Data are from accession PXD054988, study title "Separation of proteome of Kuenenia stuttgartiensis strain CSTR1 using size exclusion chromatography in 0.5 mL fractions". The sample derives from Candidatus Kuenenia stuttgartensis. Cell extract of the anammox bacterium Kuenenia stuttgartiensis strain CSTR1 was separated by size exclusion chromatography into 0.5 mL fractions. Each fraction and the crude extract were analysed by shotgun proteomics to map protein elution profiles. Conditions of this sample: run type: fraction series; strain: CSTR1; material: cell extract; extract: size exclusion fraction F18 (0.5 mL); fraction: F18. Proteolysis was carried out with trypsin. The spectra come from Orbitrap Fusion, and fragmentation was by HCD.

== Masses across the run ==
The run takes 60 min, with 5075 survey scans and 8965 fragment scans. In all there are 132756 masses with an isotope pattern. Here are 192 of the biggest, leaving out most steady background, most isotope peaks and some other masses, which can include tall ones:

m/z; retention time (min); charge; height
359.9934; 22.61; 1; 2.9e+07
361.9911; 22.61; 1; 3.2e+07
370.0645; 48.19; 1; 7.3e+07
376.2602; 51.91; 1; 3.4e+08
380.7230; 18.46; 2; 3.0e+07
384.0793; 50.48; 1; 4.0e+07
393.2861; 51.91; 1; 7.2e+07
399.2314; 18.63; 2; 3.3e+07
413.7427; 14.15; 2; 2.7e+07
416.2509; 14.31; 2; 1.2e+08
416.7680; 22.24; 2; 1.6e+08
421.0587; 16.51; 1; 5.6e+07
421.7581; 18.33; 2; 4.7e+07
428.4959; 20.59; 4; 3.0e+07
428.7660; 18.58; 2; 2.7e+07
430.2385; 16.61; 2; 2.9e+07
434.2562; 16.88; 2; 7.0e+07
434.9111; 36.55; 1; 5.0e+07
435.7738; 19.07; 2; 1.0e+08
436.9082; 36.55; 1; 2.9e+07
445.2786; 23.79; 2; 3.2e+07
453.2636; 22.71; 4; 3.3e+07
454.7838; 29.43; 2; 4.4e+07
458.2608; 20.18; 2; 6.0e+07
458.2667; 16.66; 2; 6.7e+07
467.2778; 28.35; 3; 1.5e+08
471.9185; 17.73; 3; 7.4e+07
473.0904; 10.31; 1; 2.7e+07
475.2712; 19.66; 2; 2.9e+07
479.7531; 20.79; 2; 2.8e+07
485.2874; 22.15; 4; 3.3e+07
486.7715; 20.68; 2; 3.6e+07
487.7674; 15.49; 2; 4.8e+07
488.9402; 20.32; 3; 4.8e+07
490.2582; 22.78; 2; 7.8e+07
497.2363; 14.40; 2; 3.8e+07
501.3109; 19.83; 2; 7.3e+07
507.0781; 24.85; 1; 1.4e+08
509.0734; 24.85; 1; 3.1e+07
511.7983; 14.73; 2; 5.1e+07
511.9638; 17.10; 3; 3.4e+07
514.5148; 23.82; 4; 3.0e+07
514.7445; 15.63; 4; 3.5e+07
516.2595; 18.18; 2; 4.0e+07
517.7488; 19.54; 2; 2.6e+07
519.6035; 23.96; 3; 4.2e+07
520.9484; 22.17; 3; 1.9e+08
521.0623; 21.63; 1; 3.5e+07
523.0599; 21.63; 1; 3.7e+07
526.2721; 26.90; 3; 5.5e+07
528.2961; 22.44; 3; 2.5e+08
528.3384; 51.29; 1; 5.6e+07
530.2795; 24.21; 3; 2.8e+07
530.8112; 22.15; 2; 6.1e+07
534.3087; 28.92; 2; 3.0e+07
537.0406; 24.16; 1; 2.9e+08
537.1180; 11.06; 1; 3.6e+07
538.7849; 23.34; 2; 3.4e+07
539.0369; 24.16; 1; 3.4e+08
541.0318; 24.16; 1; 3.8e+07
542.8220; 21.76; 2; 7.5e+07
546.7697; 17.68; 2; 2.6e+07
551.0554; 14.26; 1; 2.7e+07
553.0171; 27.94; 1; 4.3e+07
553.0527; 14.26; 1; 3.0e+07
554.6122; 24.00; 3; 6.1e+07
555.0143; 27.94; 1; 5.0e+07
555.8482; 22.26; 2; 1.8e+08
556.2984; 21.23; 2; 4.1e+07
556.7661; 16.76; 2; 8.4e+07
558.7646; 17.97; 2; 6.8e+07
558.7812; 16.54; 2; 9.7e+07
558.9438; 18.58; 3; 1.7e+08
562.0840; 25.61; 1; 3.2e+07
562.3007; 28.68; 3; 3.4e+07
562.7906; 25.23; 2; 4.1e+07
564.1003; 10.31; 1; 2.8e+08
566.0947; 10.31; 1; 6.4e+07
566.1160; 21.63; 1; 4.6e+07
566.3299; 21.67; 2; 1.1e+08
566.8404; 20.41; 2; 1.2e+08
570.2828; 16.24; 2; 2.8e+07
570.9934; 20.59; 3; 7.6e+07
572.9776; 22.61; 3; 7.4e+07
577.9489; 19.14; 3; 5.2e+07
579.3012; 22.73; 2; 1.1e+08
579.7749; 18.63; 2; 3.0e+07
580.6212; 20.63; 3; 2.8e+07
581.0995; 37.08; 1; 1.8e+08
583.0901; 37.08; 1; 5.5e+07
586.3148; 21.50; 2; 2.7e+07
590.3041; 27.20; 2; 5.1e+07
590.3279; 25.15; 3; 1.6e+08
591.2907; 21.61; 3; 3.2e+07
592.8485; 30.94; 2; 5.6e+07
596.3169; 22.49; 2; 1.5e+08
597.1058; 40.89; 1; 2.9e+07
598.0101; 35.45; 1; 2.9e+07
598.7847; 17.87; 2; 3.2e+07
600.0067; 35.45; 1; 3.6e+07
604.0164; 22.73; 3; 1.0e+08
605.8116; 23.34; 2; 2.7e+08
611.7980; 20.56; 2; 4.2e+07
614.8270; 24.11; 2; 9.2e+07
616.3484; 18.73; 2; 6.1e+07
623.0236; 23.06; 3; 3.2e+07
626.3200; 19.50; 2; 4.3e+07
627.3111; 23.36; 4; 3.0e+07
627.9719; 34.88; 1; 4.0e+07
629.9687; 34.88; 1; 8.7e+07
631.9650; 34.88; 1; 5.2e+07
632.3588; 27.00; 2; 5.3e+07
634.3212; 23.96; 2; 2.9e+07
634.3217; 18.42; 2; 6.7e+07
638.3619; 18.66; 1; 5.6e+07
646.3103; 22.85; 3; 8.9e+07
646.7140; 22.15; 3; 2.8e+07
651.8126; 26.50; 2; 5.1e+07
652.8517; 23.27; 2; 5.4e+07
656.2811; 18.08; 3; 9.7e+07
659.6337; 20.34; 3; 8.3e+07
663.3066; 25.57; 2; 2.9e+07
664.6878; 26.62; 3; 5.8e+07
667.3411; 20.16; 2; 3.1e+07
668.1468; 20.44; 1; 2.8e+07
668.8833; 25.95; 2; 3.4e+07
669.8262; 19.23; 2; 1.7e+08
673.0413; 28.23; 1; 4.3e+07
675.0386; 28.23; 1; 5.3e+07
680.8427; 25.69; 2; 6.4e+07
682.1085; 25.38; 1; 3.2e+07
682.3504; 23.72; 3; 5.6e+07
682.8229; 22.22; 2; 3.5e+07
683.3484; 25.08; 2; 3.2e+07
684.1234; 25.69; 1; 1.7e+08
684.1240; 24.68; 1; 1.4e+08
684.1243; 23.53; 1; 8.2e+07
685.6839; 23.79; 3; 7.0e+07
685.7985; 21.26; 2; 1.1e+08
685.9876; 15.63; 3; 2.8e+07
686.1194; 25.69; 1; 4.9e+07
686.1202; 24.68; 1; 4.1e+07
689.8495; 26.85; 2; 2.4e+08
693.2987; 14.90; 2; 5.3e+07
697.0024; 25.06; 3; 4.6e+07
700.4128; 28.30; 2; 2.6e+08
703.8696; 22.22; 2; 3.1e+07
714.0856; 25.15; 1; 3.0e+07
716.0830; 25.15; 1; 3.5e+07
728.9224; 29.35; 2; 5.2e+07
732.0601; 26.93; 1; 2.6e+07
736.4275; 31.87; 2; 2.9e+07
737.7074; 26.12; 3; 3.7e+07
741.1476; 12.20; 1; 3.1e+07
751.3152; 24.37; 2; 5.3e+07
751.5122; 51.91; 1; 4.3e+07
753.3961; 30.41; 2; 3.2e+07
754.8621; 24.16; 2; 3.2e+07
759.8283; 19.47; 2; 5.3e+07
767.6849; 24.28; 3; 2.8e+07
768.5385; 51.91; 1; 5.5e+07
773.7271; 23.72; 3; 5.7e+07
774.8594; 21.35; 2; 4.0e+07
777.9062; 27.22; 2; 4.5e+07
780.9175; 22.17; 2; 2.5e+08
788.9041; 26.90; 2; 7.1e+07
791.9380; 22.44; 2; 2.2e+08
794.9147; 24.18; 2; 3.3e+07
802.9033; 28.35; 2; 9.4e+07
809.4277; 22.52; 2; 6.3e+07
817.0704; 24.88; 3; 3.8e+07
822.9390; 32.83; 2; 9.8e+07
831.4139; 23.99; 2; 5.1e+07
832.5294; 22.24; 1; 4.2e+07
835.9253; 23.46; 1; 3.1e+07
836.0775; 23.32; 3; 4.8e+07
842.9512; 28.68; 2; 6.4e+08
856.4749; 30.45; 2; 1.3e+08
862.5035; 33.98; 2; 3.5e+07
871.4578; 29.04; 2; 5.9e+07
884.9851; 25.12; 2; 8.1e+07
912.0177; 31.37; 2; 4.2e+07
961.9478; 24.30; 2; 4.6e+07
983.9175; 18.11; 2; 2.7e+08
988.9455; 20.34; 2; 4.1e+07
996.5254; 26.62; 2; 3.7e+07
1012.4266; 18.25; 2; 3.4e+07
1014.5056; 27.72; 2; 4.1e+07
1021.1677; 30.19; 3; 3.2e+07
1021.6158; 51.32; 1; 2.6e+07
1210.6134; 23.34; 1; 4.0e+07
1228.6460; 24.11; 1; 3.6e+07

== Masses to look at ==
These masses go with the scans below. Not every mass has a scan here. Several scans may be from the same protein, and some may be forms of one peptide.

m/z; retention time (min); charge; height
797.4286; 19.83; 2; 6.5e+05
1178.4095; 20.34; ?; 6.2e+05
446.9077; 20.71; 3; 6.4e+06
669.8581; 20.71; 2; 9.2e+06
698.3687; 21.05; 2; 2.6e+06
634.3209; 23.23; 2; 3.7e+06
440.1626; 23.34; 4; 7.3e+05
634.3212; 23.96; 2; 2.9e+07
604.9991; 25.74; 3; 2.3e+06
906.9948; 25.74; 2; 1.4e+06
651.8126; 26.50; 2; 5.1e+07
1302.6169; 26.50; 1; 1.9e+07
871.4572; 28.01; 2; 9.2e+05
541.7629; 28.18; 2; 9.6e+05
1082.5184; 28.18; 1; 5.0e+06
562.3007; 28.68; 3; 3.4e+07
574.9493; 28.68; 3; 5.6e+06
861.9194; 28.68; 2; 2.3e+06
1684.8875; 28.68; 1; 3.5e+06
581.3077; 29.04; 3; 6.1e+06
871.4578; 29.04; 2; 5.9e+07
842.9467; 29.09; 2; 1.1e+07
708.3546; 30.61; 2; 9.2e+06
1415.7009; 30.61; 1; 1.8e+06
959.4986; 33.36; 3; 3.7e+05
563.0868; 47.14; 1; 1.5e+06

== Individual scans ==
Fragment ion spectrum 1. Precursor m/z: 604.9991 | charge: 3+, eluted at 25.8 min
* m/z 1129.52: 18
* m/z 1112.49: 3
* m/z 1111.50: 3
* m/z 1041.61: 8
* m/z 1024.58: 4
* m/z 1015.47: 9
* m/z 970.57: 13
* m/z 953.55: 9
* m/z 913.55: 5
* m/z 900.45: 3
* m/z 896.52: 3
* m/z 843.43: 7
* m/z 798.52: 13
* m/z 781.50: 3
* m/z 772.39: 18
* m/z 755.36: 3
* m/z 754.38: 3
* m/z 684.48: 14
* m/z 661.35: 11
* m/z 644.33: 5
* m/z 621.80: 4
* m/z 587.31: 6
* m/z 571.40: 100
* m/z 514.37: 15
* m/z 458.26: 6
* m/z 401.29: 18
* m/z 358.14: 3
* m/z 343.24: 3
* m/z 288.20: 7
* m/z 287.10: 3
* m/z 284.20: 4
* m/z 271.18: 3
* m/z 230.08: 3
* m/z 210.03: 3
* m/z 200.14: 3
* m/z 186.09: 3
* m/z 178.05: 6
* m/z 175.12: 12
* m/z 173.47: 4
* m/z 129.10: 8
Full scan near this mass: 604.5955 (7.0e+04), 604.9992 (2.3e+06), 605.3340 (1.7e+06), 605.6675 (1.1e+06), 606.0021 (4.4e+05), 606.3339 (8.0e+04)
Possible sequences:
- KTLDEGQAGDNLGLLLR | 99%
Fragment annotation:
* m/z 1129.52: 18 b11
* m/z 1112.49: 3 b11-17
* m/z 1111.50: 3 b11-18
* m/z 1041.61: 8 y10
* m/z 1024.58: 4 y10-17
* m/z 1015.47: 9 b10
* m/z 970.57: 13 y9
* m/z 953.55: 9 y9-17
* m/z 913.55: 5 y8
* m/z 900.45: 3 b9
* m/z 896.52: 3 y8-17
* m/z 843.43: 7 b8
* m/z 798.52: 13 y7
* m/z 781.50: 3 y7-17
* m/z 772.39: 18 b7
* m/z 755.36: 3 b7-17
* m/z 754.38: 3 b7-18
* m/z 684.48: 14 y6
* m/z 661.35: 11 ?
* m/z 644.33: 5 b6
* m/z 621.80: 4 b12^2
* m/z 587.31: 6 b5
* m/z 571.40: 100 y5
* m/z 514.37: 15 y4
* m/z 458.26: 6 b4
* m/z 401.29: 18 y3
* m/z 358.14: 3 internal AGDN
* m/z 343.24: 3 b3
* m/z 288.20: 7 y2
* m/z 287.10: 3 internal GDN
* m/z 284.20: 4 internal LGL
* m/z 271.18: 3 y2-17
* m/z 230.08: 3 internal DN
* m/z 210.03: 3 ?
* m/z 200.14: 3 ?
* m/z 186.09: 3 internal GQ
* m/z 178.05: 6 ?
* m/z 175.12: 12 y1
* m/z 173.47: 4 ?
* m/z 129.10: 8 ?

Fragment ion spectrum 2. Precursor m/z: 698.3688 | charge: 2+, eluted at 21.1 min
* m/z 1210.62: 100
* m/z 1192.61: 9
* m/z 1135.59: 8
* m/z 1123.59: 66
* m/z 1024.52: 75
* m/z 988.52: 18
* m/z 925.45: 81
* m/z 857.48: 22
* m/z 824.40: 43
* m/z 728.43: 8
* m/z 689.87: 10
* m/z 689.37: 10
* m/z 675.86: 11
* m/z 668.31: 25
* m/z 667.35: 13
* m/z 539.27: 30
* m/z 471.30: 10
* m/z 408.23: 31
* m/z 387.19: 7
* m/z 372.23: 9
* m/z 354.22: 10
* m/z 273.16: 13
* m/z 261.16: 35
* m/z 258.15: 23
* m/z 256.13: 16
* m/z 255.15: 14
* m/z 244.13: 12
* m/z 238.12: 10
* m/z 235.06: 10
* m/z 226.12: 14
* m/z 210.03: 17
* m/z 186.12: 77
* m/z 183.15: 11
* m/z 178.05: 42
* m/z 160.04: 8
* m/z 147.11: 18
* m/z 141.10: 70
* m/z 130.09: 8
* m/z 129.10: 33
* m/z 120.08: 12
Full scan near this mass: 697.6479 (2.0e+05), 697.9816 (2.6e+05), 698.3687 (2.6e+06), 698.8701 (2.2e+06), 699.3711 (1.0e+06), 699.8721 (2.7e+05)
Possible sequences:
- [Carbamidomethyl]-KSVVTGVEMFNK | 85%
- K[Carbamidomethyl]SVVTGVEMFNK | 5%
Fragment annotation, taking the likeliest candidate:
* m/z 1210.62: 100 y11
* m/z 1192.61: 9 y11-18
* m/z 1135.59: 8 b10
* m/z 1123.59: 66 y10
* m/z 1024.52: 75 y9
* m/z 988.52: 18 b9
* m/z 925.45: 81 y8
* m/z 857.48: 22 b8
* m/z 824.40: 43 y7
* m/z 728.43: 8 b7
* m/z 689.87: 10 prec-17^2
* m/z 689.37: 10 prec-18^2
* m/z 675.86: 11 ?
* m/z 668.31: 25 y5
* m/z 667.35: 13 ?
* m/z 539.27: 30 y4
* m/z 471.30: 10 b4
* m/z 408.23: 31 y3
* m/z 387.19: 7 internal TGVE
* m/z 372.23: 9 b3
* m/z 354.22: 10 b3-18
* m/z 273.16: 13 b2
* m/z 261.16: 35 y2
* m/z 258.15: 23 internal VTG
* m/z 256.13: 16 b2-17
* m/z 255.15: 14 b2-18
* m/z 244.13: 12 y2-17
* m/z 238.12: 10 ?
* m/z 235.06: 10 ?
* m/z 226.12: 14 ?
* m/z 210.03: 17 ?
* m/z 186.12: 77 b1
* m/z 183.15: 11 ?
* m/z 178.05: 42 ?
* m/z 160.04: 8 ?
* m/z 147.11: 18 y1
* m/z 141.10: 70 ?
* m/z 130.09: 8 y1-17
* m/z 129.10: 33 y1-18
* m/z 120.08: 12 imm. F

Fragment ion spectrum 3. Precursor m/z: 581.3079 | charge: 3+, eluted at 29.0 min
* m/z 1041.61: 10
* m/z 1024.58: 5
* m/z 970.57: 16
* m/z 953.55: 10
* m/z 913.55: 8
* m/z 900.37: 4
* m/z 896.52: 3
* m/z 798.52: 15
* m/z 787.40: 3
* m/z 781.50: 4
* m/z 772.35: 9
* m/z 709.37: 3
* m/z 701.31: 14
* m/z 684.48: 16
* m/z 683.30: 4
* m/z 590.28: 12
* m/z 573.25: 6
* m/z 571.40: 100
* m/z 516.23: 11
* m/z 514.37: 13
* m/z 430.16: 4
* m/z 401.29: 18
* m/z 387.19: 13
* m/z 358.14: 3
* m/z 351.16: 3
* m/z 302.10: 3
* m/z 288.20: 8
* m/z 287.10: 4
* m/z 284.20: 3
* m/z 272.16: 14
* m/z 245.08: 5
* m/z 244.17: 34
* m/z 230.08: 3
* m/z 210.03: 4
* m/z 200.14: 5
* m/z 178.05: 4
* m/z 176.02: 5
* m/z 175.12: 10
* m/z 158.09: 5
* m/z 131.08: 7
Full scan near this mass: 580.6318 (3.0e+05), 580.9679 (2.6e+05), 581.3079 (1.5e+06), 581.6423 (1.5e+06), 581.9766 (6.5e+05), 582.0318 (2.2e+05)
Against scan 1, this peptide measures about 71.07 Da lighter. Recurring here: that scan's y3, y4, y5, y6, y7, y8, y9 and y10. Moved by the same mass: that scan's b3 to 272.16 (b2 here), b4 to 387.19 (b3 here), b5 to 516.23 (b4 here), b6 to 573.25 (b5 here), b7 to 701.31 (b6 here).
Possible sequences:
- [Carbamidomethyl]-TLDEGQAGDNLGLLLR | 65%
- anything else | 35%
Fragment annotation:
* m/z 1041.61: 10 y10
* m/z 1024.58: 5 y10-17
* m/z 970.57: 16 y9
* m/z 953.55: 10 y9-17
* m/z 913.55: 8 y8
* m/z 900.37: 4 ?
* m/z 896.52: 3 y8-17
* m/z 798.52: 15 y7
* m/z 787.40: 3 ?
* m/z 781.50: 4 y7-17
* m/z 772.35: 9 b7
* m/z 709.37: 3 ?
* m/z 701.31: 14 b6
* m/z 684.48: 16 y6
* m/z 683.30: 4 b6-18
* m/z 590.28: 12 ?
* m/z 573.25: 6 b5
* m/z 571.40: 100 y5
* m/z 516.23: 11 b4
* m/z 514.37: 13 y4
* m/z 430.16: 4 internal DEGQ
* m/z 401.29: 18 y3
* m/z 387.19: 13 b3
* m/z 358.14: 3 internal AGDN
* m/z 351.16: 3 ?
* m/z 302.10: 3 internal DEG
* m/z 288.20: 8 y2
* m/z 287.10: 4 internal GDN
* m/z 284.20: 3 internal LGL
* m/z 272.16: 14 b2
* m/z 245.08: 5 internal DE
* m/z 244.17: 34 a2
* m/z 230.08: 3 internal DN
* m/z 210.03: 4 ?
* m/z 200.14: 5 ?
* m/z 178.05: 4 ?
* m/z 176.02: 5 ?
* m/z 175.12: 10 y1
* m/z 158.09: 5 y1-17
* m/z 131.08: 7 a1

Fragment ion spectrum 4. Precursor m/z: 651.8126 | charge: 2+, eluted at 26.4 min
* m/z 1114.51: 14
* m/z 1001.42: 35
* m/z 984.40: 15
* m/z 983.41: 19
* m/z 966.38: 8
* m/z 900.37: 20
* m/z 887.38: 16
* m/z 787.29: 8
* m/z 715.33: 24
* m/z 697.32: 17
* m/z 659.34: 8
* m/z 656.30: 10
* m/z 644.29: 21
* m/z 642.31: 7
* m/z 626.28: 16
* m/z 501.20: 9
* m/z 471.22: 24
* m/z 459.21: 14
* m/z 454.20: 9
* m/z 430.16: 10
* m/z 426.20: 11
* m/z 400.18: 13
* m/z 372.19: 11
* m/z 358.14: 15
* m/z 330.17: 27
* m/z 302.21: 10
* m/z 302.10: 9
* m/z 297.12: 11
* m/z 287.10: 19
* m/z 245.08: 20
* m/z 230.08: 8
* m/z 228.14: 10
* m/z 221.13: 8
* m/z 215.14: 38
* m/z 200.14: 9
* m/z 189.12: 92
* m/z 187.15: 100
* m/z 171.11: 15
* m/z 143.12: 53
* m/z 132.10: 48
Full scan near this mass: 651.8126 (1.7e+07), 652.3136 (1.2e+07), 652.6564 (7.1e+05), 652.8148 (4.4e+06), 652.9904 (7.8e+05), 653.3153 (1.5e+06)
Possible sequences:
- TLDEGQAGDNLGL | 99%
Fragment annotation:
* m/z 1114.51: 14 b11
* m/z 1001.42: 35 b10
* m/z 984.40: 15 b10-17
* m/z 983.41: 19 b10-18
* m/z 966.38: 8 ?
* m/z 900.37: 20 ?
* m/z 887.38: 16 b9
* m/z 787.29: 8 ?
* m/z 715.33: 24 b7
* m/z 697.32: 17 b7-18
* m/z 659.34: 8 y7
* m/z 656.30: 10 ?
* m/z 644.29: 21 b6
* m/z 642.31: 7 y7-17
* m/z 626.28: 16 b6-18
* m/z 501.20: 9 ?
* m/z 471.22: 24 ?
* m/z 459.21: 14 b4
* m/z 454.20: 9 ?
* m/z 430.16: 10 internal DEGQ
* m/z 426.20: 11 ?
* m/z 400.18: 13 internal GDNL
* m/z 372.19: 11 ?
* m/z 358.14: 15 internal AGDN
* m/z 330.17: 27 b3
* m/z 302.21: 10 y3
* m/z 302.10: 9 internal DEG
* m/z 297.12: 11 ?
* m/z 287.10: 19 internal GDN
* m/z 245.08: 20 internal DE
* m/z 230.08: 8 internal DN
* m/z 228.14: 10 internal NL
* m/z 221.13: 8 ?
* m/z 215.14: 38 b2
* m/z 200.14: 9 internal NL-28
* m/z 189.12: 92 y2
* m/z 187.15: 100 a2
* m/z 171.11: 15 y2-18
* m/z 143.12: 53 ?
* m/z 132.10: 48 y1

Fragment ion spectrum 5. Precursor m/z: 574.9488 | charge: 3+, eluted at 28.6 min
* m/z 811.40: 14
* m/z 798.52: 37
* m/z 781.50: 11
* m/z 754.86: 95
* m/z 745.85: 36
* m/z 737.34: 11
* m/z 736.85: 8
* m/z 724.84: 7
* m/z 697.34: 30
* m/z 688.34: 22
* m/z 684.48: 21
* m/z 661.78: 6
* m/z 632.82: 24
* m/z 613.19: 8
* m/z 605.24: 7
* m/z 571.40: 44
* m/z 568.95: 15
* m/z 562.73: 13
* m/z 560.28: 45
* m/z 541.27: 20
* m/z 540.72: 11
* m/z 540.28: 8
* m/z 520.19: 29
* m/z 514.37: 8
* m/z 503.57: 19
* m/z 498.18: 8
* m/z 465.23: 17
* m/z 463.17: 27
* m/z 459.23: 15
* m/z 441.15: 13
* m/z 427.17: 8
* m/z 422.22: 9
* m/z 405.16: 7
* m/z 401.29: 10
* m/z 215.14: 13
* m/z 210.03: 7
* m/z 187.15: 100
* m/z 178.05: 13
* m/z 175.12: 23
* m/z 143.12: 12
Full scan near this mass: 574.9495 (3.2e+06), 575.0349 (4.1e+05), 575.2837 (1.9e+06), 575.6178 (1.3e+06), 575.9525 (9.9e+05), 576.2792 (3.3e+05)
Compared with scan 1, the neutral mass is about 90.15 Da lighter. The peaks in common include that scan's y1, y3, y4, y5, y6 and y7.
Possible sequences:
- TLDEGQAGDNLGLLLR + a calcium ion in place of two protons (+37.947 Da) (site open) | 90%
Fragment annotation:
* m/z 811.40: 14 y15^2
* m/z 798.52: 37 y7
* m/z 781.50: 11 y7-17
* m/z 754.86: 95 y14^2
* m/z 745.85: 36 y14-18^2
* m/z 737.34: 11 ?
* m/z 736.85: 8 ?
* m/z 724.84: 7 ?
* m/z 697.34: 30 y13^2
* m/z 688.34: 22 y13-18^2
* m/z 684.48: 21 y6
* m/z 661.78: 6 ?
* m/z 632.82: 24 y12^2
* m/z 613.19: 8 ?
* m/z 605.24: 7 ?
* m/z 571.40: 44 y5
* m/z 568.95: 15 prec-18^3
* m/z 562.73: 13 ?
* m/z 560.28: 45 ?
* m/z 541.27: 20 y15^3
* m/z 540.72: 11 ?
* m/z 540.28: 8 y10^2
* m/z 520.19: 29 ?
* m/z 514.37: 8 y4
* m/z 503.57: 19 y14^3
* m/z 498.18: 8 ?
* m/z 465.23: 17 y13^3
* m/z 463.17: 27 ?
* m/z 459.23: 15 ?
* m/z 441.15: 13 ?
* m/z 427.17: 8 ?
* m/z 422.22: 9 ?
* m/z 405.16: 7 ?
* m/z 401.29: 10 y3
* m/z 215.14: 13 b2
* m/z 210.03: 7 ?
* m/z 187.15: 100 a2
* m/z 178.05: 13 ?
* m/z 175.12: 23 y1
* m/z 143.12: 12 ?

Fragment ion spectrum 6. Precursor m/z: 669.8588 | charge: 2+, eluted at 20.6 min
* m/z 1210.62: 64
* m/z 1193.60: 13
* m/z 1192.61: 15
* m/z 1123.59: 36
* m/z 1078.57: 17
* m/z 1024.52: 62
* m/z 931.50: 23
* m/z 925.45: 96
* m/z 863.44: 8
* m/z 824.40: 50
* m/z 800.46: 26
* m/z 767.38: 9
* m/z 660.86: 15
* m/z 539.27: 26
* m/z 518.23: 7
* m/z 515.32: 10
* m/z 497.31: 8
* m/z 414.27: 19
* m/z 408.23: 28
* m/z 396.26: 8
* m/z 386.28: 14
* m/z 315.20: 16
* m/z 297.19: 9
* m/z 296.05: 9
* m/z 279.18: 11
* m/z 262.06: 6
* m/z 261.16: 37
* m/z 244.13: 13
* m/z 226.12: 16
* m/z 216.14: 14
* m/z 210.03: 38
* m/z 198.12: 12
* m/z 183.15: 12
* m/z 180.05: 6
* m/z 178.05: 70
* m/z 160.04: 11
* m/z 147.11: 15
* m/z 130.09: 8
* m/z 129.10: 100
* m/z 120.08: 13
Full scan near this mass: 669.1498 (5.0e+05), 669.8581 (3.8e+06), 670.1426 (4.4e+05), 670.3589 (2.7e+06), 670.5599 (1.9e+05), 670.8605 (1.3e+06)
Against scan 2, the neutral mass is about 57.02 Da lighter. The peaks in common include that scan's y2, y3, y4, y7, y8, y9, y10 and y11. Moved by the same mass: that scan's b2 to 216.14, b3 to 315.20, b4 to 414.27, b8 to 800.46, b9 to 931.50.
Possible sequences:
- KSVVTGVEMFNK | 99%
Fragment annotation:
* m/z 1210.62: 64 y11
* m/z 1193.60: 13 y11-17
* m/z 1192.61: 15 b11
* m/z 1123.59: 36 y10
* m/z 1078.57: 17 b10
* m/z 1024.52: 62 y9
* m/z 931.50: 23 b9
* m/z 925.45: 96 y8
* m/z 863.44: 8 ?
* m/z 824.40: 50 y7
* m/z 800.46: 26 b8
* m/z 767.38: 9 y6
* m/z 660.86: 15 prec-18^2
* m/z 539.27: 26 y4
* m/z 518.23: 7 ?
* m/z 515.32: 10 b5
* m/z 497.31: 8 b5-18
* m/z 414.27: 19 b4
* m/z 408.23: 28 y3
* m/z 396.26: 8 b4-18
* m/z 386.28: 14 a4
* m/z 315.20: 16 b3
* m/z 297.19: 9 b3-18
* m/z 296.05: 9 ?
* m/z 279.18: 11 ?
* m/z 262.06: 6 ?
* m/z 261.16: 37 y2
* m/z 244.13: 13 y2-17
* m/z 226.12: 16 ?
* m/z 216.14: 14 b2
* m/z 210.03: 38 ?
* m/z 198.12: 12 b2-18
* m/z 183.15: 12 ?
* m/z 180.05: 6 ?
* m/z 178.05: 70 ?
* m/z 160.04: 11 ?
* m/z 147.11: 15 y1
* m/z 130.09: 8 y1-17
* m/z 129.10: 100 y1-18
* m/z 120.08: 13 imm. F

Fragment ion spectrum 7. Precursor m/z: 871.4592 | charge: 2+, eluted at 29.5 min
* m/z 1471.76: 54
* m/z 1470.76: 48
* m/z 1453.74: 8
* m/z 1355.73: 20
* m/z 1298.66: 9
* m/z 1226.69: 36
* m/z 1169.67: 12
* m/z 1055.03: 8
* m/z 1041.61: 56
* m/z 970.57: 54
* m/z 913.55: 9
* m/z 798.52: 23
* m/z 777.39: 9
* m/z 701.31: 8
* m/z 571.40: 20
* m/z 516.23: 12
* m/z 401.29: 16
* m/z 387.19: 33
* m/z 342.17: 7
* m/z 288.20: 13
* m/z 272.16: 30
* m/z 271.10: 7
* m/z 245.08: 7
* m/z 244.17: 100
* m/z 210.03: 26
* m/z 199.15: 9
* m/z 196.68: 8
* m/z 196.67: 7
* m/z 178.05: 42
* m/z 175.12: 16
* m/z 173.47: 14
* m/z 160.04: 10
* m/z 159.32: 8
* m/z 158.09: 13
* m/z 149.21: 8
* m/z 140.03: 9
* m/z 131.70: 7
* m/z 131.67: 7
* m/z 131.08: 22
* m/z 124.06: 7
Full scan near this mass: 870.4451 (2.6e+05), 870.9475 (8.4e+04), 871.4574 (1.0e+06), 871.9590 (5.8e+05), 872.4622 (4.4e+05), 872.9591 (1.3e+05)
Possible sequences:
- [Carbamidomethyl]-TLDEGQAGDNLGLLLR | 40%
- anything else | 60%
Fragment annotation:
* m/z 1471.76: 54 y14 iso1
* m/z 1470.76: 48 y14
* m/z 1453.74: 8 y14-17
* m/z 1355.73: 20 y13
* m/z 1298.66: 9 ?
* m/z 1226.69: 36 y12
* m/z 1169.67: 12 y11
* m/z 1055.03: 8 ?
* m/z 1041.61: 56 y10
* m/z 970.57: 54 y9
* m/z 913.55: 9 y8
* m/z 798.52: 23 y7
* m/z 777.39: 9 ?
* m/z 701.31: 8 b6
* m/z 571.40: 20 y5
* m/z 516.23: 12 b4
* m/z 401.29: 16 y3
* m/z 387.19: 33 b3
* m/z 342.17: 7 ?
* m/z 288.20: 13 y2
* m/z 272.16: 30 b2
* m/z 271.10: 7 ?
* m/z 245.08: 7 internal DE
* m/z 244.17: 100 a2
* m/z 210.03: 26 ?
* m/z 199.15: 9 ?
* m/z 196.68: 8 ?
* m/z 196.67: 7 ?
* m/z 178.05: 42 ?
* m/z 175.12: 16 y1
* m/z 173.47: 14 ?
* m/z 160.04: 10 ?
* m/z 159.32: 8 ?
* m/z 158.09: 13 y1-17
* m/z 149.21: 8 ?
* m/z 140.03: 9 ?
* m/z 131.70: 7 ?
* m/z 131.67: 7 ?
* m/z 131.08: 22 a1
* m/z 124.06: 7 ?

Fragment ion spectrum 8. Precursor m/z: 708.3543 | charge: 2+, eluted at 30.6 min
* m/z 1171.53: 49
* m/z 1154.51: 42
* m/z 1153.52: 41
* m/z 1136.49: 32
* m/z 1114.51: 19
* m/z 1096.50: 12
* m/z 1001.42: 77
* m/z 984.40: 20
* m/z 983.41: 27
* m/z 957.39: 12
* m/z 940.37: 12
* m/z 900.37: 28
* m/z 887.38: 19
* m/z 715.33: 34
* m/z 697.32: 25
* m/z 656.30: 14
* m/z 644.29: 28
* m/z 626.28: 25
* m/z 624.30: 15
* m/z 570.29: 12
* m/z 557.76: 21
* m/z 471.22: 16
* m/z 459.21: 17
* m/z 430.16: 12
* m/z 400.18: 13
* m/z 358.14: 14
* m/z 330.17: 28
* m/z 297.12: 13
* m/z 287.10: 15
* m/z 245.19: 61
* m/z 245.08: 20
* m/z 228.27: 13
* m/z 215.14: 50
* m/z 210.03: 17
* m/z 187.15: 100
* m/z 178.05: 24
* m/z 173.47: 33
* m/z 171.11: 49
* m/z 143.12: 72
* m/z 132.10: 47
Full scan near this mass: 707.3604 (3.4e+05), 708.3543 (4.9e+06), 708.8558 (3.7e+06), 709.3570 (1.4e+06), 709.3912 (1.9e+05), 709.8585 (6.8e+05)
Against scan 4, the neutral mass is about 113.08 Da heavier. Recurring here: scan 4's b3, b4, b6, b7, b9, b10, b11 and y1.
Possible sequences:
- TLDEGQAGDNLGLL | 99%
Fragment annotation:
* m/z 1171.53: 49 b12
* m/z 1154.51: 42 b12-17
* m/z 1153.52: 41 b12-18
* m/z 1136.49: 32 ?
* m/z 1114.51: 19 b11
* m/z 1096.50: 12 b11-18
* m/z 1001.42: 77 b10
* m/z 984.40: 20 b10-17
* m/z 983.41: 27 b10-18
* m/z 957.39: 12 ?
* m/z 940.37: 12 ?
* m/z 900.37: 28 ?
* m/z 887.38: 19 b9
* m/z 715.33: 34 b7
* m/z 697.32: 25 b7-18
* m/z 656.30: 14 ?
* m/z 644.29: 28 b6
* m/z 626.28: 25 b6-18
* m/z 624.30: 15 ?
* m/z 570.29: 12 ?
* m/z 557.76: 21 ?
* m/z 471.22: 16 ?
* m/z 459.21: 17 b4
* m/z 430.16: 12 internal DEGQ
* m/z 400.18: 13 internal GDNL
* m/z 358.14: 14 internal AGDN
* m/z 330.17: 28 b3
* m/z 297.12: 13 ?
* m/z 287.10: 15 internal GDN
* m/z 245.19: 61 y2
* m/z 245.08: 20 internal DE
* m/z 228.27: 13 ?
* m/z 215.14: 50 b2
* m/z 210.03: 17 ?
* m/z 187.15: 100 a2
* m/z 178.05: 24 ?
* m/z 173.47: 33 ?
* m/z 171.11: 49 internal LG
* m/z 143.12: 72 internal LG-28
* m/z 132.10: 47 y1

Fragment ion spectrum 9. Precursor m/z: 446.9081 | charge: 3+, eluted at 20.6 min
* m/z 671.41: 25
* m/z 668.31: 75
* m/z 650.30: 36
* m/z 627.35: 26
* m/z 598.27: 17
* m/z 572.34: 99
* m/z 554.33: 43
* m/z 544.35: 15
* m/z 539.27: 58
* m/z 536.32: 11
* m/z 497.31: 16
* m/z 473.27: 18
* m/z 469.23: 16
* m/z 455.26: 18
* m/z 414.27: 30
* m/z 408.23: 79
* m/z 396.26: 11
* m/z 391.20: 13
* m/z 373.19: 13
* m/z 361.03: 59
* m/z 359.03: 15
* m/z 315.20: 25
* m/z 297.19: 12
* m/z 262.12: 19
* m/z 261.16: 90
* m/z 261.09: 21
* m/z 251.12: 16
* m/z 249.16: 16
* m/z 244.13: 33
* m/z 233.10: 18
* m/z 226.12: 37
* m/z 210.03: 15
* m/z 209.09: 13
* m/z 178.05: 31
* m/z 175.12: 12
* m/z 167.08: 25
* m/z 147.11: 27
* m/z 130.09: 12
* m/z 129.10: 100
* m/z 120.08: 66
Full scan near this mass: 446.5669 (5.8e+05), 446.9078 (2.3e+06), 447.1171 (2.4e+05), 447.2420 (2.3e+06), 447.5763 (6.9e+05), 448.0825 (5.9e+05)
The same neutral mass as scan 6, in a different charge state and at about the same time. The peaks in common include that scan's b3, b4, y1, y2, y3 and y4.
Possible sequences:
- KSVVTGVEMFNK | 99%
Fragment annotation:
* m/z 671.41: 25 b7
* m/z 668.31: 75 y5
* m/z 650.30: 36 y5-18
* m/z 627.35: 26 ?
* m/z 598.27: 17 ?
* m/z 572.34: 99 b6
* m/z 554.33: 43 b6-18
* m/z 544.35: 15 a6
* m/z 539.27: 58 y4
* m/z 536.32: 11 ?
* m/z 497.31: 16 b5-18
* m/z 473.27: 18 ?
* m/z 469.23: 16 ?
* m/z 455.26: 18 ?
* m/z 414.27: 30 b4
* m/z 408.23: 79 y3
* m/z 396.26: 11 b4-18
* m/z 391.20: 13 y3-17
* m/z 373.19: 13 ?
* m/z 361.03: 59 ?
* m/z 359.03: 15 ?
* m/z 315.20: 25 b3
* m/z 297.19: 12 b3-18
* m/z 262.12: 19 internal FN
* m/z 261.16: 90 y2
* m/z 261.09: 21 internal EM
* m/z 251.12: 16 ?
* m/z 249.16: 16 b5-18^2
* m/z 244.13: 33 y2-17
* m/z 233.10: 18 internal EM-28
* m/z 226.12: 37 ?
* m/z 210.03: 15 ?
* m/z 209.09: 13 ?
* m/z 178.05: 31 ?
* m/z 175.12: 12 ?
* m/z 167.08: 25 ?
* m/z 147.11: 27 y1
* m/z 130.09: 12 y1-17
* m/z 129.10: 100 y1-18
* m/z 120.08: 66 imm. F

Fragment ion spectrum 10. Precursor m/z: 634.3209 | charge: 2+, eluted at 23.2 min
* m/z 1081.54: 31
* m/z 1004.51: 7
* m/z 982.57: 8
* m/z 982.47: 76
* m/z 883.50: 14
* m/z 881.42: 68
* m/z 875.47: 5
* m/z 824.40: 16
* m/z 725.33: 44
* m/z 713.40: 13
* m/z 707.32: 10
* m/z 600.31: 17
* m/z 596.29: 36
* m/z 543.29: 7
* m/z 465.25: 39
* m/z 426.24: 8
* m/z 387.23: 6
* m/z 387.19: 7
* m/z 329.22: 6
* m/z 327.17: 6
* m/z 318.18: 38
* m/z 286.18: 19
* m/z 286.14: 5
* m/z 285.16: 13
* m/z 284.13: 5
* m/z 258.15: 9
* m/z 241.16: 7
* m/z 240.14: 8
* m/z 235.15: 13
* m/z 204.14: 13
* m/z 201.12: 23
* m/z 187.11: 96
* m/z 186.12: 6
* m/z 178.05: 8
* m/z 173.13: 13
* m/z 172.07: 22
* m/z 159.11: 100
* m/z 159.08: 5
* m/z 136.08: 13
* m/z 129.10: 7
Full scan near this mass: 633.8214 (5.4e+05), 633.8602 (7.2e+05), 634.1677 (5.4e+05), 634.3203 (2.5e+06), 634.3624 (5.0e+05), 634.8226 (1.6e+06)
Possible sequences: not identified

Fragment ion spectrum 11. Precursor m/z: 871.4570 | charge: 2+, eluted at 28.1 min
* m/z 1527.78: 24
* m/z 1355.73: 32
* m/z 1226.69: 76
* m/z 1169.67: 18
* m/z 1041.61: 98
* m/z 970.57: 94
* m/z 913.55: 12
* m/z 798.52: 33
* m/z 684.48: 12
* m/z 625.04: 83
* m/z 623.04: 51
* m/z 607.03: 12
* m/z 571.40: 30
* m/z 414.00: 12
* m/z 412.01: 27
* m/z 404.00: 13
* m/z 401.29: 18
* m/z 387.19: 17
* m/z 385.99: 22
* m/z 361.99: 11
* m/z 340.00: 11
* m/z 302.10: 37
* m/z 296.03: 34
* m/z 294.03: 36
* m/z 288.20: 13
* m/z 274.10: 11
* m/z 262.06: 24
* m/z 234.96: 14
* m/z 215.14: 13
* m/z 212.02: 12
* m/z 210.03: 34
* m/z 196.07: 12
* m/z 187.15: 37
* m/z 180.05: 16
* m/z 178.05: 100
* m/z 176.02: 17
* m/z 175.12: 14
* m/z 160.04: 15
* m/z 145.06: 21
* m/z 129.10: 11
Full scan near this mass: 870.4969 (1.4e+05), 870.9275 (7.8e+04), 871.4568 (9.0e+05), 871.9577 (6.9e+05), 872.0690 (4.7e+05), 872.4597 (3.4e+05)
Compared with scan 5, this peptide measures about 19.07 Da heavier. The peaks in common include that scan's b2, y1, y3, y5, y6 and y7.
Possible sequences:
- TLD[Carbamidomethyl]EGQAGDNLGLLLR | 85%
- anything else | 15%
Fragment annotation:
* m/z 1527.78: 24 y14
* m/z 1355.73: 32 y13
* m/z 1226.69: 76 y12
* m/z 1169.67: 18 y11
* m/z 1041.61: 98 y10
* m/z 970.57: 94 y9
* m/z 913.55: 12 y8
* m/z 798.52: 33 y7
* m/z 684.48: 12 y6
* m/z 625.04: 83 ?
* m/z 623.04: 51 ?
* m/z 607.03: 12 ?
* m/z 571.40: 30 y5
* m/z 414.00: 12 ?
* m/z 412.01: 27 ?
* m/z 404.00: 13 ?
* m/z 401.29: 18 y3
* m/z 387.19: 17 b3
* m/z 385.99: 22 ?
* m/z 361.99: 11 ?
* m/z 340.00: 11 ?
* m/z 302.10: 37 internal D[Carbamidomethyl]E
* m/z 296.03: 34 ?
* m/z 294.03: 36 ?
* m/z 288.20: 13 y2
* m/z 274.10: 11 internal D[Carbamidomethyl]E-28
* m/z 262.06: 24 ?
* m/z 234.96: 14 ?
* m/z 215.14: 13 b2
* m/z 212.02: 12 ?
* m/z 210.03: 34 ?
* m/z 196.07: 12 ?
* m/z 187.15: 37 a2
* m/z 180.05: 16 ?
* m/z 178.05: 100 ?
* m/z 176.02: 17 ?
* m/z 175.12: 14 y1
* m/z 160.04: 15 ?
* m/z 145.06: 21 ?
* m/z 129.10: 11 ?

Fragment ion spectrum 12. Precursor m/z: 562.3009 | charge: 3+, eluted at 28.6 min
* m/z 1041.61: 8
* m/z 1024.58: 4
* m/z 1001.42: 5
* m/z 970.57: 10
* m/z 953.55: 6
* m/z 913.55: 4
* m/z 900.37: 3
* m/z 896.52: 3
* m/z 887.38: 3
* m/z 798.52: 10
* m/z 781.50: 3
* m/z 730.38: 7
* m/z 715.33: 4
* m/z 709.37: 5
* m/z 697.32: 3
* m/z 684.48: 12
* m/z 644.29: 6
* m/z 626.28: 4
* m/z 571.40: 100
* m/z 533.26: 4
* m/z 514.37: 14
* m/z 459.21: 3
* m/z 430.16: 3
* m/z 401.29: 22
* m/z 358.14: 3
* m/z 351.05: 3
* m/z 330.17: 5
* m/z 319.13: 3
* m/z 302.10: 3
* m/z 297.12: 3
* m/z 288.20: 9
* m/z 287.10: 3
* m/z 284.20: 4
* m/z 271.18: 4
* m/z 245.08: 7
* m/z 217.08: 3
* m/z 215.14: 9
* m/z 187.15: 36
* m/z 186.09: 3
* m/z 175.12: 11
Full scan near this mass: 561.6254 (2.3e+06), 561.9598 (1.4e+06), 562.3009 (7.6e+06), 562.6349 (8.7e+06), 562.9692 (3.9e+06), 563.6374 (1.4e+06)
Against scan 11, this peptide measures about 57.02 Da lighter. Recurring here: that scan's y2, y3, y5, y6, y7, y8, y9 and y10. Shifted by that mass: scan 11's b3 to 330.17.
Possible sequences:
- TLDEGQAGDNLGLLLR | 99%
Fragment annotation:
* m/z 1041.61: 8 y10
* m/z 1024.58: 4 y10-17
* m/z 1001.42: 5 b10
* m/z 970.57: 10 y9
* m/z 953.55: 6 y9-17
* m/z 913.55: 4 y8
* m/z 900.37: 3 ?
* m/z 896.52: 3 y8-17
* m/z 887.38: 3 b9
* m/z 798.52: 10 y7
* m/z 781.50: 3 y7-17
* m/z 730.38: 7 ?
* m/z 715.33: 4 b7
* m/z 709.37: 5 ?
* m/z 697.32: 3 b7-18
* m/z 684.48: 12 y6
* m/z 644.29: 6 b6
* m/z 626.28: 4 b6-18
* m/z 571.40: 100 y5
* m/z 533.26: 4 ?
* m/z 514.37: 14 y4
* m/z 459.21: 3 b4
* m/z 430.16: 3 internal DEGQ
* m/z 401.29: 22 y3
* m/z 358.14: 3 internal AGDN
* m/z 351.05: 3 ?
* m/z 330.17: 5 b3
* m/z 319.13: 3 ?
* m/z 302.10: 3 internal DEG
* m/z 297.12: 3 ?
* m/z 288.20: 9 y2
* m/z 287.10: 3 internal GDN
* m/z 284.20: 4 internal LGL
* m/z 271.18: 4 y2-17
* m/z 245.08: 7 internal DE
* m/z 217.08: 3 internal DE-28
* m/z 215.14: 9 b2
* m/z 187.15: 36 a2
* m/z 186.09: 3 internal GQ
* m/z 175.12: 11 y1

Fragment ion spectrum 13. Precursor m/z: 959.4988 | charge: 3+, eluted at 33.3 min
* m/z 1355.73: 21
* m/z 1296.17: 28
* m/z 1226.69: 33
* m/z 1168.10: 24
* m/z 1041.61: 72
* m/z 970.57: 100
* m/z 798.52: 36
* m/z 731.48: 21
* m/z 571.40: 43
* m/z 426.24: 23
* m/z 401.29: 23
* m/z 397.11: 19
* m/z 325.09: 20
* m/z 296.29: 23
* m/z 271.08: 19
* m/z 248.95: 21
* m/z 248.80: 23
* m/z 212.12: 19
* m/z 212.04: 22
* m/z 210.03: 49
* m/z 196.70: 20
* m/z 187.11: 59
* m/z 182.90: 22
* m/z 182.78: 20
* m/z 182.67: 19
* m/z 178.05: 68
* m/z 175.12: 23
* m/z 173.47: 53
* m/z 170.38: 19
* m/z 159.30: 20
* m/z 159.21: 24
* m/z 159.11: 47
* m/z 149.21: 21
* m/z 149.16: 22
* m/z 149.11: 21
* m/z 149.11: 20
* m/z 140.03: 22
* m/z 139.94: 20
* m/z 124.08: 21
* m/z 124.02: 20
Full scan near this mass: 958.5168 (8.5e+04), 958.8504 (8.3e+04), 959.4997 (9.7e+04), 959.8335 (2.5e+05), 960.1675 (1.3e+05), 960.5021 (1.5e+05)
Against scan 1, this peptide measures about 1063.50 Da heavier. Recurring here: scan 1's y1, y3, y5, y7, y9 and y10.
Possible sequences:
- SVVTGVEMFNKTLDEGQAGDNLGLLLR | 90%
Fragment annotation:
* m/z 1355.73: 21 y13
* m/z 1296.17: 28 y24^2
* m/z 1226.69: 33 y12
* m/z 1168.10: 24 ?
* m/z 1041.61: 72 y10
* m/z 970.57: 100 y9
* m/z 798.52: 36 y7
* m/z 731.48: 21 ?
* m/z 571.40: 43 y5
* m/z 426.24: 23 b5-18
* m/z 401.29: 23 y3
* m/z 397.11: 19 ?
* m/z 325.09: 20 ?
* m/z 296.29: 23 ?
* m/z 271.08: 19 ?
* m/z 248.95: 21 ?
* m/z 248.80: 23 ?
* m/z 212.12: 19 ?
* m/z 212.04: 22 ?
* m/z 210.03: 49 ?
* m/z 196.70: 20 ?
* m/z 187.11: 59 b2
* m/z 182.90: 22 ?
* m/z 182.78: 20 ?
* m/z 182.67: 19 ?
* m/z 178.05: 68 ?
* m/z 175.12: 23 y1
* m/z 173.47: 53 ?
* m/z 170.38: 19 ?
* m/z 159.30: 20 ?
* m/z 159.21: 24 ?
* m/z 159.11: 47 a2
* m/z 149.21: 21 ?
* m/z 149.16: 22 ?
* m/z 149.11: 21 ?
* m/z 149.11: 20 ?
* m/z 140.03: 22 ?
* m/z 139.94: 20 ?
* m/z 124.08: 21 ?
* m/z 124.02: 20 ?

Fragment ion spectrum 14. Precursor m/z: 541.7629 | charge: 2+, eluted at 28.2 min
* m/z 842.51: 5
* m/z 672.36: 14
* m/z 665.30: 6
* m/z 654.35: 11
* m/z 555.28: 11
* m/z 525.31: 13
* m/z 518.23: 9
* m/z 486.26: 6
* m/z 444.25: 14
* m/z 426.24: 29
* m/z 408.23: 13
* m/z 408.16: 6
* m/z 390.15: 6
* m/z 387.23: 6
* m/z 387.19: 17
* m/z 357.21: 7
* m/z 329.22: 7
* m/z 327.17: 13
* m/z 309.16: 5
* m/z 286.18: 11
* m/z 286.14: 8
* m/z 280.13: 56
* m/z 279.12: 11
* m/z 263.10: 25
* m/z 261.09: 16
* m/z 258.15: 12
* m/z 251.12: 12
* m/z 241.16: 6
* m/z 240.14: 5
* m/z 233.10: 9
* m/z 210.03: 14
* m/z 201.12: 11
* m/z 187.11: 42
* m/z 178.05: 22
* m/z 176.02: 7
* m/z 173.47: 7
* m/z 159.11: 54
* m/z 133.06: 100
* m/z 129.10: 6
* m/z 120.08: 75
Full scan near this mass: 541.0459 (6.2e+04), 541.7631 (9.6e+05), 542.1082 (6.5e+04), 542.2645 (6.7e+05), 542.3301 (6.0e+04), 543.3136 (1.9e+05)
Possible sequences:
- SVVTGVEMFN | 99%
Fragment annotation:
* m/z 842.51: 5 ?
* m/z 672.36: 14 b7
* m/z 665.30: 6 ?
* m/z 654.35: 11 b7-18
* m/z 555.28: 11 ?
* m/z 525.31: 13 b6-18
* m/z 518.23: 9 ?
* m/z 486.26: 6 ?
* m/z 444.25: 14 b5
* m/z 426.24: 29 b5-18
* m/z 408.23: 13 ?
* m/z 408.16: 6 internal EMF
* m/z 390.15: 6 internal EMF-18
* m/z 387.23: 6 b4
* m/z 387.19: 17 internal TGVE
* m/z 357.21: 7 internal VVTG
* m/z 329.22: 7 ?
* m/z 327.17: 13 ?
* m/z 309.16: 5 ?
* m/z 286.18: 11 b3
* m/z 286.14: 8 internal GVE
* m/z 280.13: 56 y2
* m/z 279.12: 11 internal MF
* m/z 263.10: 25 y2-17
* m/z 261.09: 16 internal EM
* m/z 258.15: 12 internal VTG
* m/z 251.12: 12 internal MF-28
* m/z 241.16: 6 ?
* m/z 240.14: 5 internal VTG-18
* m/z 233.10: 9 internal EM-28
* m/z 210.03: 14 ?
* m/z 201.12: 11 internal VT
* m/z 187.11: 42 b2
* m/z 178.05: 22 ?
* m/z 176.02: 7 ?
* m/z 173.47: 7 ?
* m/z 159.11: 54 a2
* m/z 133.06: 100 y1
* m/z 129.10: 6 ?
* m/z 120.08: 75 imm. F

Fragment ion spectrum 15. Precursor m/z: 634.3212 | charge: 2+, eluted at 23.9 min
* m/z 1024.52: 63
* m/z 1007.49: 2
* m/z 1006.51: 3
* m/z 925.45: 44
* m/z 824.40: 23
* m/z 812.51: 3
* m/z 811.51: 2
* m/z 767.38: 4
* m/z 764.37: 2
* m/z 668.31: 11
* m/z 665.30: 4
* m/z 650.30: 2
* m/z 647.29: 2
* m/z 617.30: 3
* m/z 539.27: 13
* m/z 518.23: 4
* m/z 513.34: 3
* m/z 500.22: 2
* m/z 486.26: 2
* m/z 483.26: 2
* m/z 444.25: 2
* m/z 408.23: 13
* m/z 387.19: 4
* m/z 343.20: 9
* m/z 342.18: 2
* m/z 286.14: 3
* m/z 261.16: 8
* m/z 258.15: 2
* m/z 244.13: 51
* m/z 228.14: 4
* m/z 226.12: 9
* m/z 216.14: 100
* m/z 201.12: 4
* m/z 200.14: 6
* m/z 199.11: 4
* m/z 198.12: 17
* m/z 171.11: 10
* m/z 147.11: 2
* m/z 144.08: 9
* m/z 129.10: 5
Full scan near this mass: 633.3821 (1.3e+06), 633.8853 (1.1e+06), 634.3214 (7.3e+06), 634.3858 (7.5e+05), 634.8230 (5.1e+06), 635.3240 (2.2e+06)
Against scan 9, the neutral mass is about 71.07 Da lighter. The peaks in common include that scan's y1, y2, y3, y4 and y5. Moved by the same mass: scan 9's b3 to 244.13 (b2 here), b4 to 343.20 (b3 here).
Possible sequences:
- [Carbamidomethyl]-SVVTGVEMFNK | 60%
- anything else | 40%
Fragment annotation:
* m/z 1024.52: 63 y9
* m/z 1007.49: 2 b9
* m/z 1006.51: 3 y9-18
* m/z 925.45: 44 y8
* m/z 824.40: 23 y7
* m/z 812.51: 3 ?
* m/z 811.51: 2 ?
* m/z 767.38: 4 y6
* m/z 764.37: 2 ?
* m/z 668.31: 11 y5
* m/z 665.30: 4 ?
* m/z 650.30: 2 y5-18
* m/z 647.29: 2 ?
* m/z 617.30: 3 ?
* m/z 539.27: 13 y4
* m/z 518.23: 4 ?
* m/z 513.34: 3 ?
* m/z 500.22: 2 ?
* m/z 486.26: 2 ?
* m/z 483.26: 2 b5-18
* m/z 444.25: 2 b4
* m/z 408.23: 13 y3
* m/z 387.19: 4 internal TGVE
* m/z 343.20: 9 b3
* m/z 342.18: 2 ?
* m/z 286.14: 3 internal GVE
* m/z 261.16: 8 y2
* m/z 258.15: 2 internal VTG
* m/z 244.13: 51 b2
* m/z 228.14: 4 ?
* m/z 226.12: 9 b2-18
* m/z 216.14: 100 a2
* m/z 201.12: 4 internal VT
* m/z 200.14: 6 ?
* m/z 199.11: 4 ?
* m/z 198.12: 17 ?
* m/z 171.11: 10 ?
* m/z 147.11: 2 y1
* m/z 144.08: 9 ?
* m/z 129.10: 5 y1-18

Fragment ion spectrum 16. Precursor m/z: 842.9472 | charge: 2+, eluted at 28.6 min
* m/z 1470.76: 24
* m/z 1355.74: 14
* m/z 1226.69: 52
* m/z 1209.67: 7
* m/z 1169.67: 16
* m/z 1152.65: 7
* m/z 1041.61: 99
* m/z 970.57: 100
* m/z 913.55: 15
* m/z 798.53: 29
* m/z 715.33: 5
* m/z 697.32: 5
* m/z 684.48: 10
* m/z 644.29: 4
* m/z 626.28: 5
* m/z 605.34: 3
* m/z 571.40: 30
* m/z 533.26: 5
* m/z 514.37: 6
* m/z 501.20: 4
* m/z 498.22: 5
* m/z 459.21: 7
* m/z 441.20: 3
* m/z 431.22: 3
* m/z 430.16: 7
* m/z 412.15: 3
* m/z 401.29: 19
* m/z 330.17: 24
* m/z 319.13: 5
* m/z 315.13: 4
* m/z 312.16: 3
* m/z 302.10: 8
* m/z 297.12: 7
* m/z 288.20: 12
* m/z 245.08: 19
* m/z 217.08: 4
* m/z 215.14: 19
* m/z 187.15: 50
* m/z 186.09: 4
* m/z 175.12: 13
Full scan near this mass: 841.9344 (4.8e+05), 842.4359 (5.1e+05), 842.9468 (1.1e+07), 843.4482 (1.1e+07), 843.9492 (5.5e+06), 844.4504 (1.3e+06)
The same neutral mass as scan 12, in a different charge state and at about the same time. The peaks in common include that scan's y3, y4, y5, y6, y7, y8, y9 and y10.
Possible sequences:
- TLDEGQAGDNLGLLLR | 99%
Fragment annotation:
* m/z 1470.76: 24 y14
* m/z 1355.74: 14 y13
* m/z 1226.69: 52 y12
* m/z 1209.67: 7 y12-17
* m/z 1169.67: 16 y11
* m/z 1152.65: 7 y11-17
* m/z 1041.61: 99 y10
* m/z 970.57: 100 y9
* m/z 913.55: 15 y8
* m/z 798.53: 29 y7
* m/z 715.33: 5 b7
* m/z 697.32: 5 b7-18
* m/z 684.48: 10 y6
* m/z 644.29: 4 b6
* m/z 626.28: 5 b6-18
* m/z 605.34: 3 y12-17^2
* m/z 571.40: 30 y5
* m/z 533.26: 5 ?
* m/z 514.37: 6 y4
* m/z 501.20: 4 ?
* m/z 498.22: 5 b5-18
* m/z 459.21: 7 b4
* m/z 441.20: 3 b4-18
* m/z 431.22: 3 a4
* m/z 430.16: 7 internal DEGQ
* m/z 412.15: 3 ?
* m/z 401.29: 19 y3
* m/z 330.17: 24 b3
* m/z 319.13: 5 ?
* m/z 315.13: 4 internal EGQ
* m/z 312.16: 3 b3-18
* m/z 302.10: 8 internal DEG
* m/z 297.12: 7 internal EGQ-18
* m/z 288.20: 12 y2
* m/z 245.08: 19 internal DE
* m/z 217.08: 4 internal DE-28
* m/z 215.14: 19 b2
* m/z 187.15: 50 a2
* m/z 186.09: 4 internal GQ
* m/z 175.12: 13 y1

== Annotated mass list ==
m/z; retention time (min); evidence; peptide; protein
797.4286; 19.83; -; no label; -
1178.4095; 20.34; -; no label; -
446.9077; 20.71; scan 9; KSVVTGVEMFNK; tufA
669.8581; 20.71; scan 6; KSVVTGVEMFNK; tufA
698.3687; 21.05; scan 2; [Carbamidomethyl]-KSVVTGVEMFNK (site uncertain); tufA
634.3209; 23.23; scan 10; no label; -
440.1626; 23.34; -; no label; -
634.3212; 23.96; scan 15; [Carbamidomethyl]-SVVTGVEMFNK (uncertain); tufA, if the peptide is right
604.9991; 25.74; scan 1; KTLDEGQAGDNLGLLLR; tufA
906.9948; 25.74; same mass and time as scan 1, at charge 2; KTLDEGQAGDNLGLLLR; tufA
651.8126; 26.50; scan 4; TLDEGQAGDNLGL; tufA
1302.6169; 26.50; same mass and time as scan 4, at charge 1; TLDEGQAGDNLGL; tufA
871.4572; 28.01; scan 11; TLD[Carbamidomethyl]EGQAGDNLGLLLR; tufA
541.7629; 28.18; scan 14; SVVTGVEMFN; tufA
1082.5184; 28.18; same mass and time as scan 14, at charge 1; SVVTGVEMFN; tufA
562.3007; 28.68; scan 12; TLDEGQAGDNLGLLLR; tufA
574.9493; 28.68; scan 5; TLDEGQAGDNLGLLLR plus a calcium ion in place of two protons (+37.947 Da), site not determined; tufA
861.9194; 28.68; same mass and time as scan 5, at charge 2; TLDEGQAGDNLGLLLR and a calcium ion in place of two protons (+37.947 Da), position not fixed by the fragments; tufA
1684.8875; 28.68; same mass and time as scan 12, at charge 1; TLDEGQAGDNLGLLLR; tufA
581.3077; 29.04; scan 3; [Carbamidomethyl]-TLDEGQAGDNLGLLLR (uncertain); tufA, if the peptide is right
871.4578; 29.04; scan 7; [Carbamidomethyl]-TLDEGQAGDNLGLLLR (only a guess); tufA, if the peptide is right
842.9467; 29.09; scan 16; TLDEGQAGDNLGLLLR; tufA
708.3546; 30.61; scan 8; TLDEGQAGDNLGLL; tufA
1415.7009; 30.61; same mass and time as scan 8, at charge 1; TLDEGQAGDNLGLL; tufA
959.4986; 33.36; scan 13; SVVTGVEMFNKTLDEGQAGDNLGLLLR; tufA
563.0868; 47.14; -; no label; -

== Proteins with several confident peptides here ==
- Scans 1, 2, 4, 5, 6, 8, 9, 11, 12, 13, 14 and 16: 7 peptides of Elongation factor Tu (tufA, Q1Q123, Kuenenia stuttgartiensis). These scans cover residues 259-286 of its 400 residues. Scans 3, 7 and 15 may belong here too.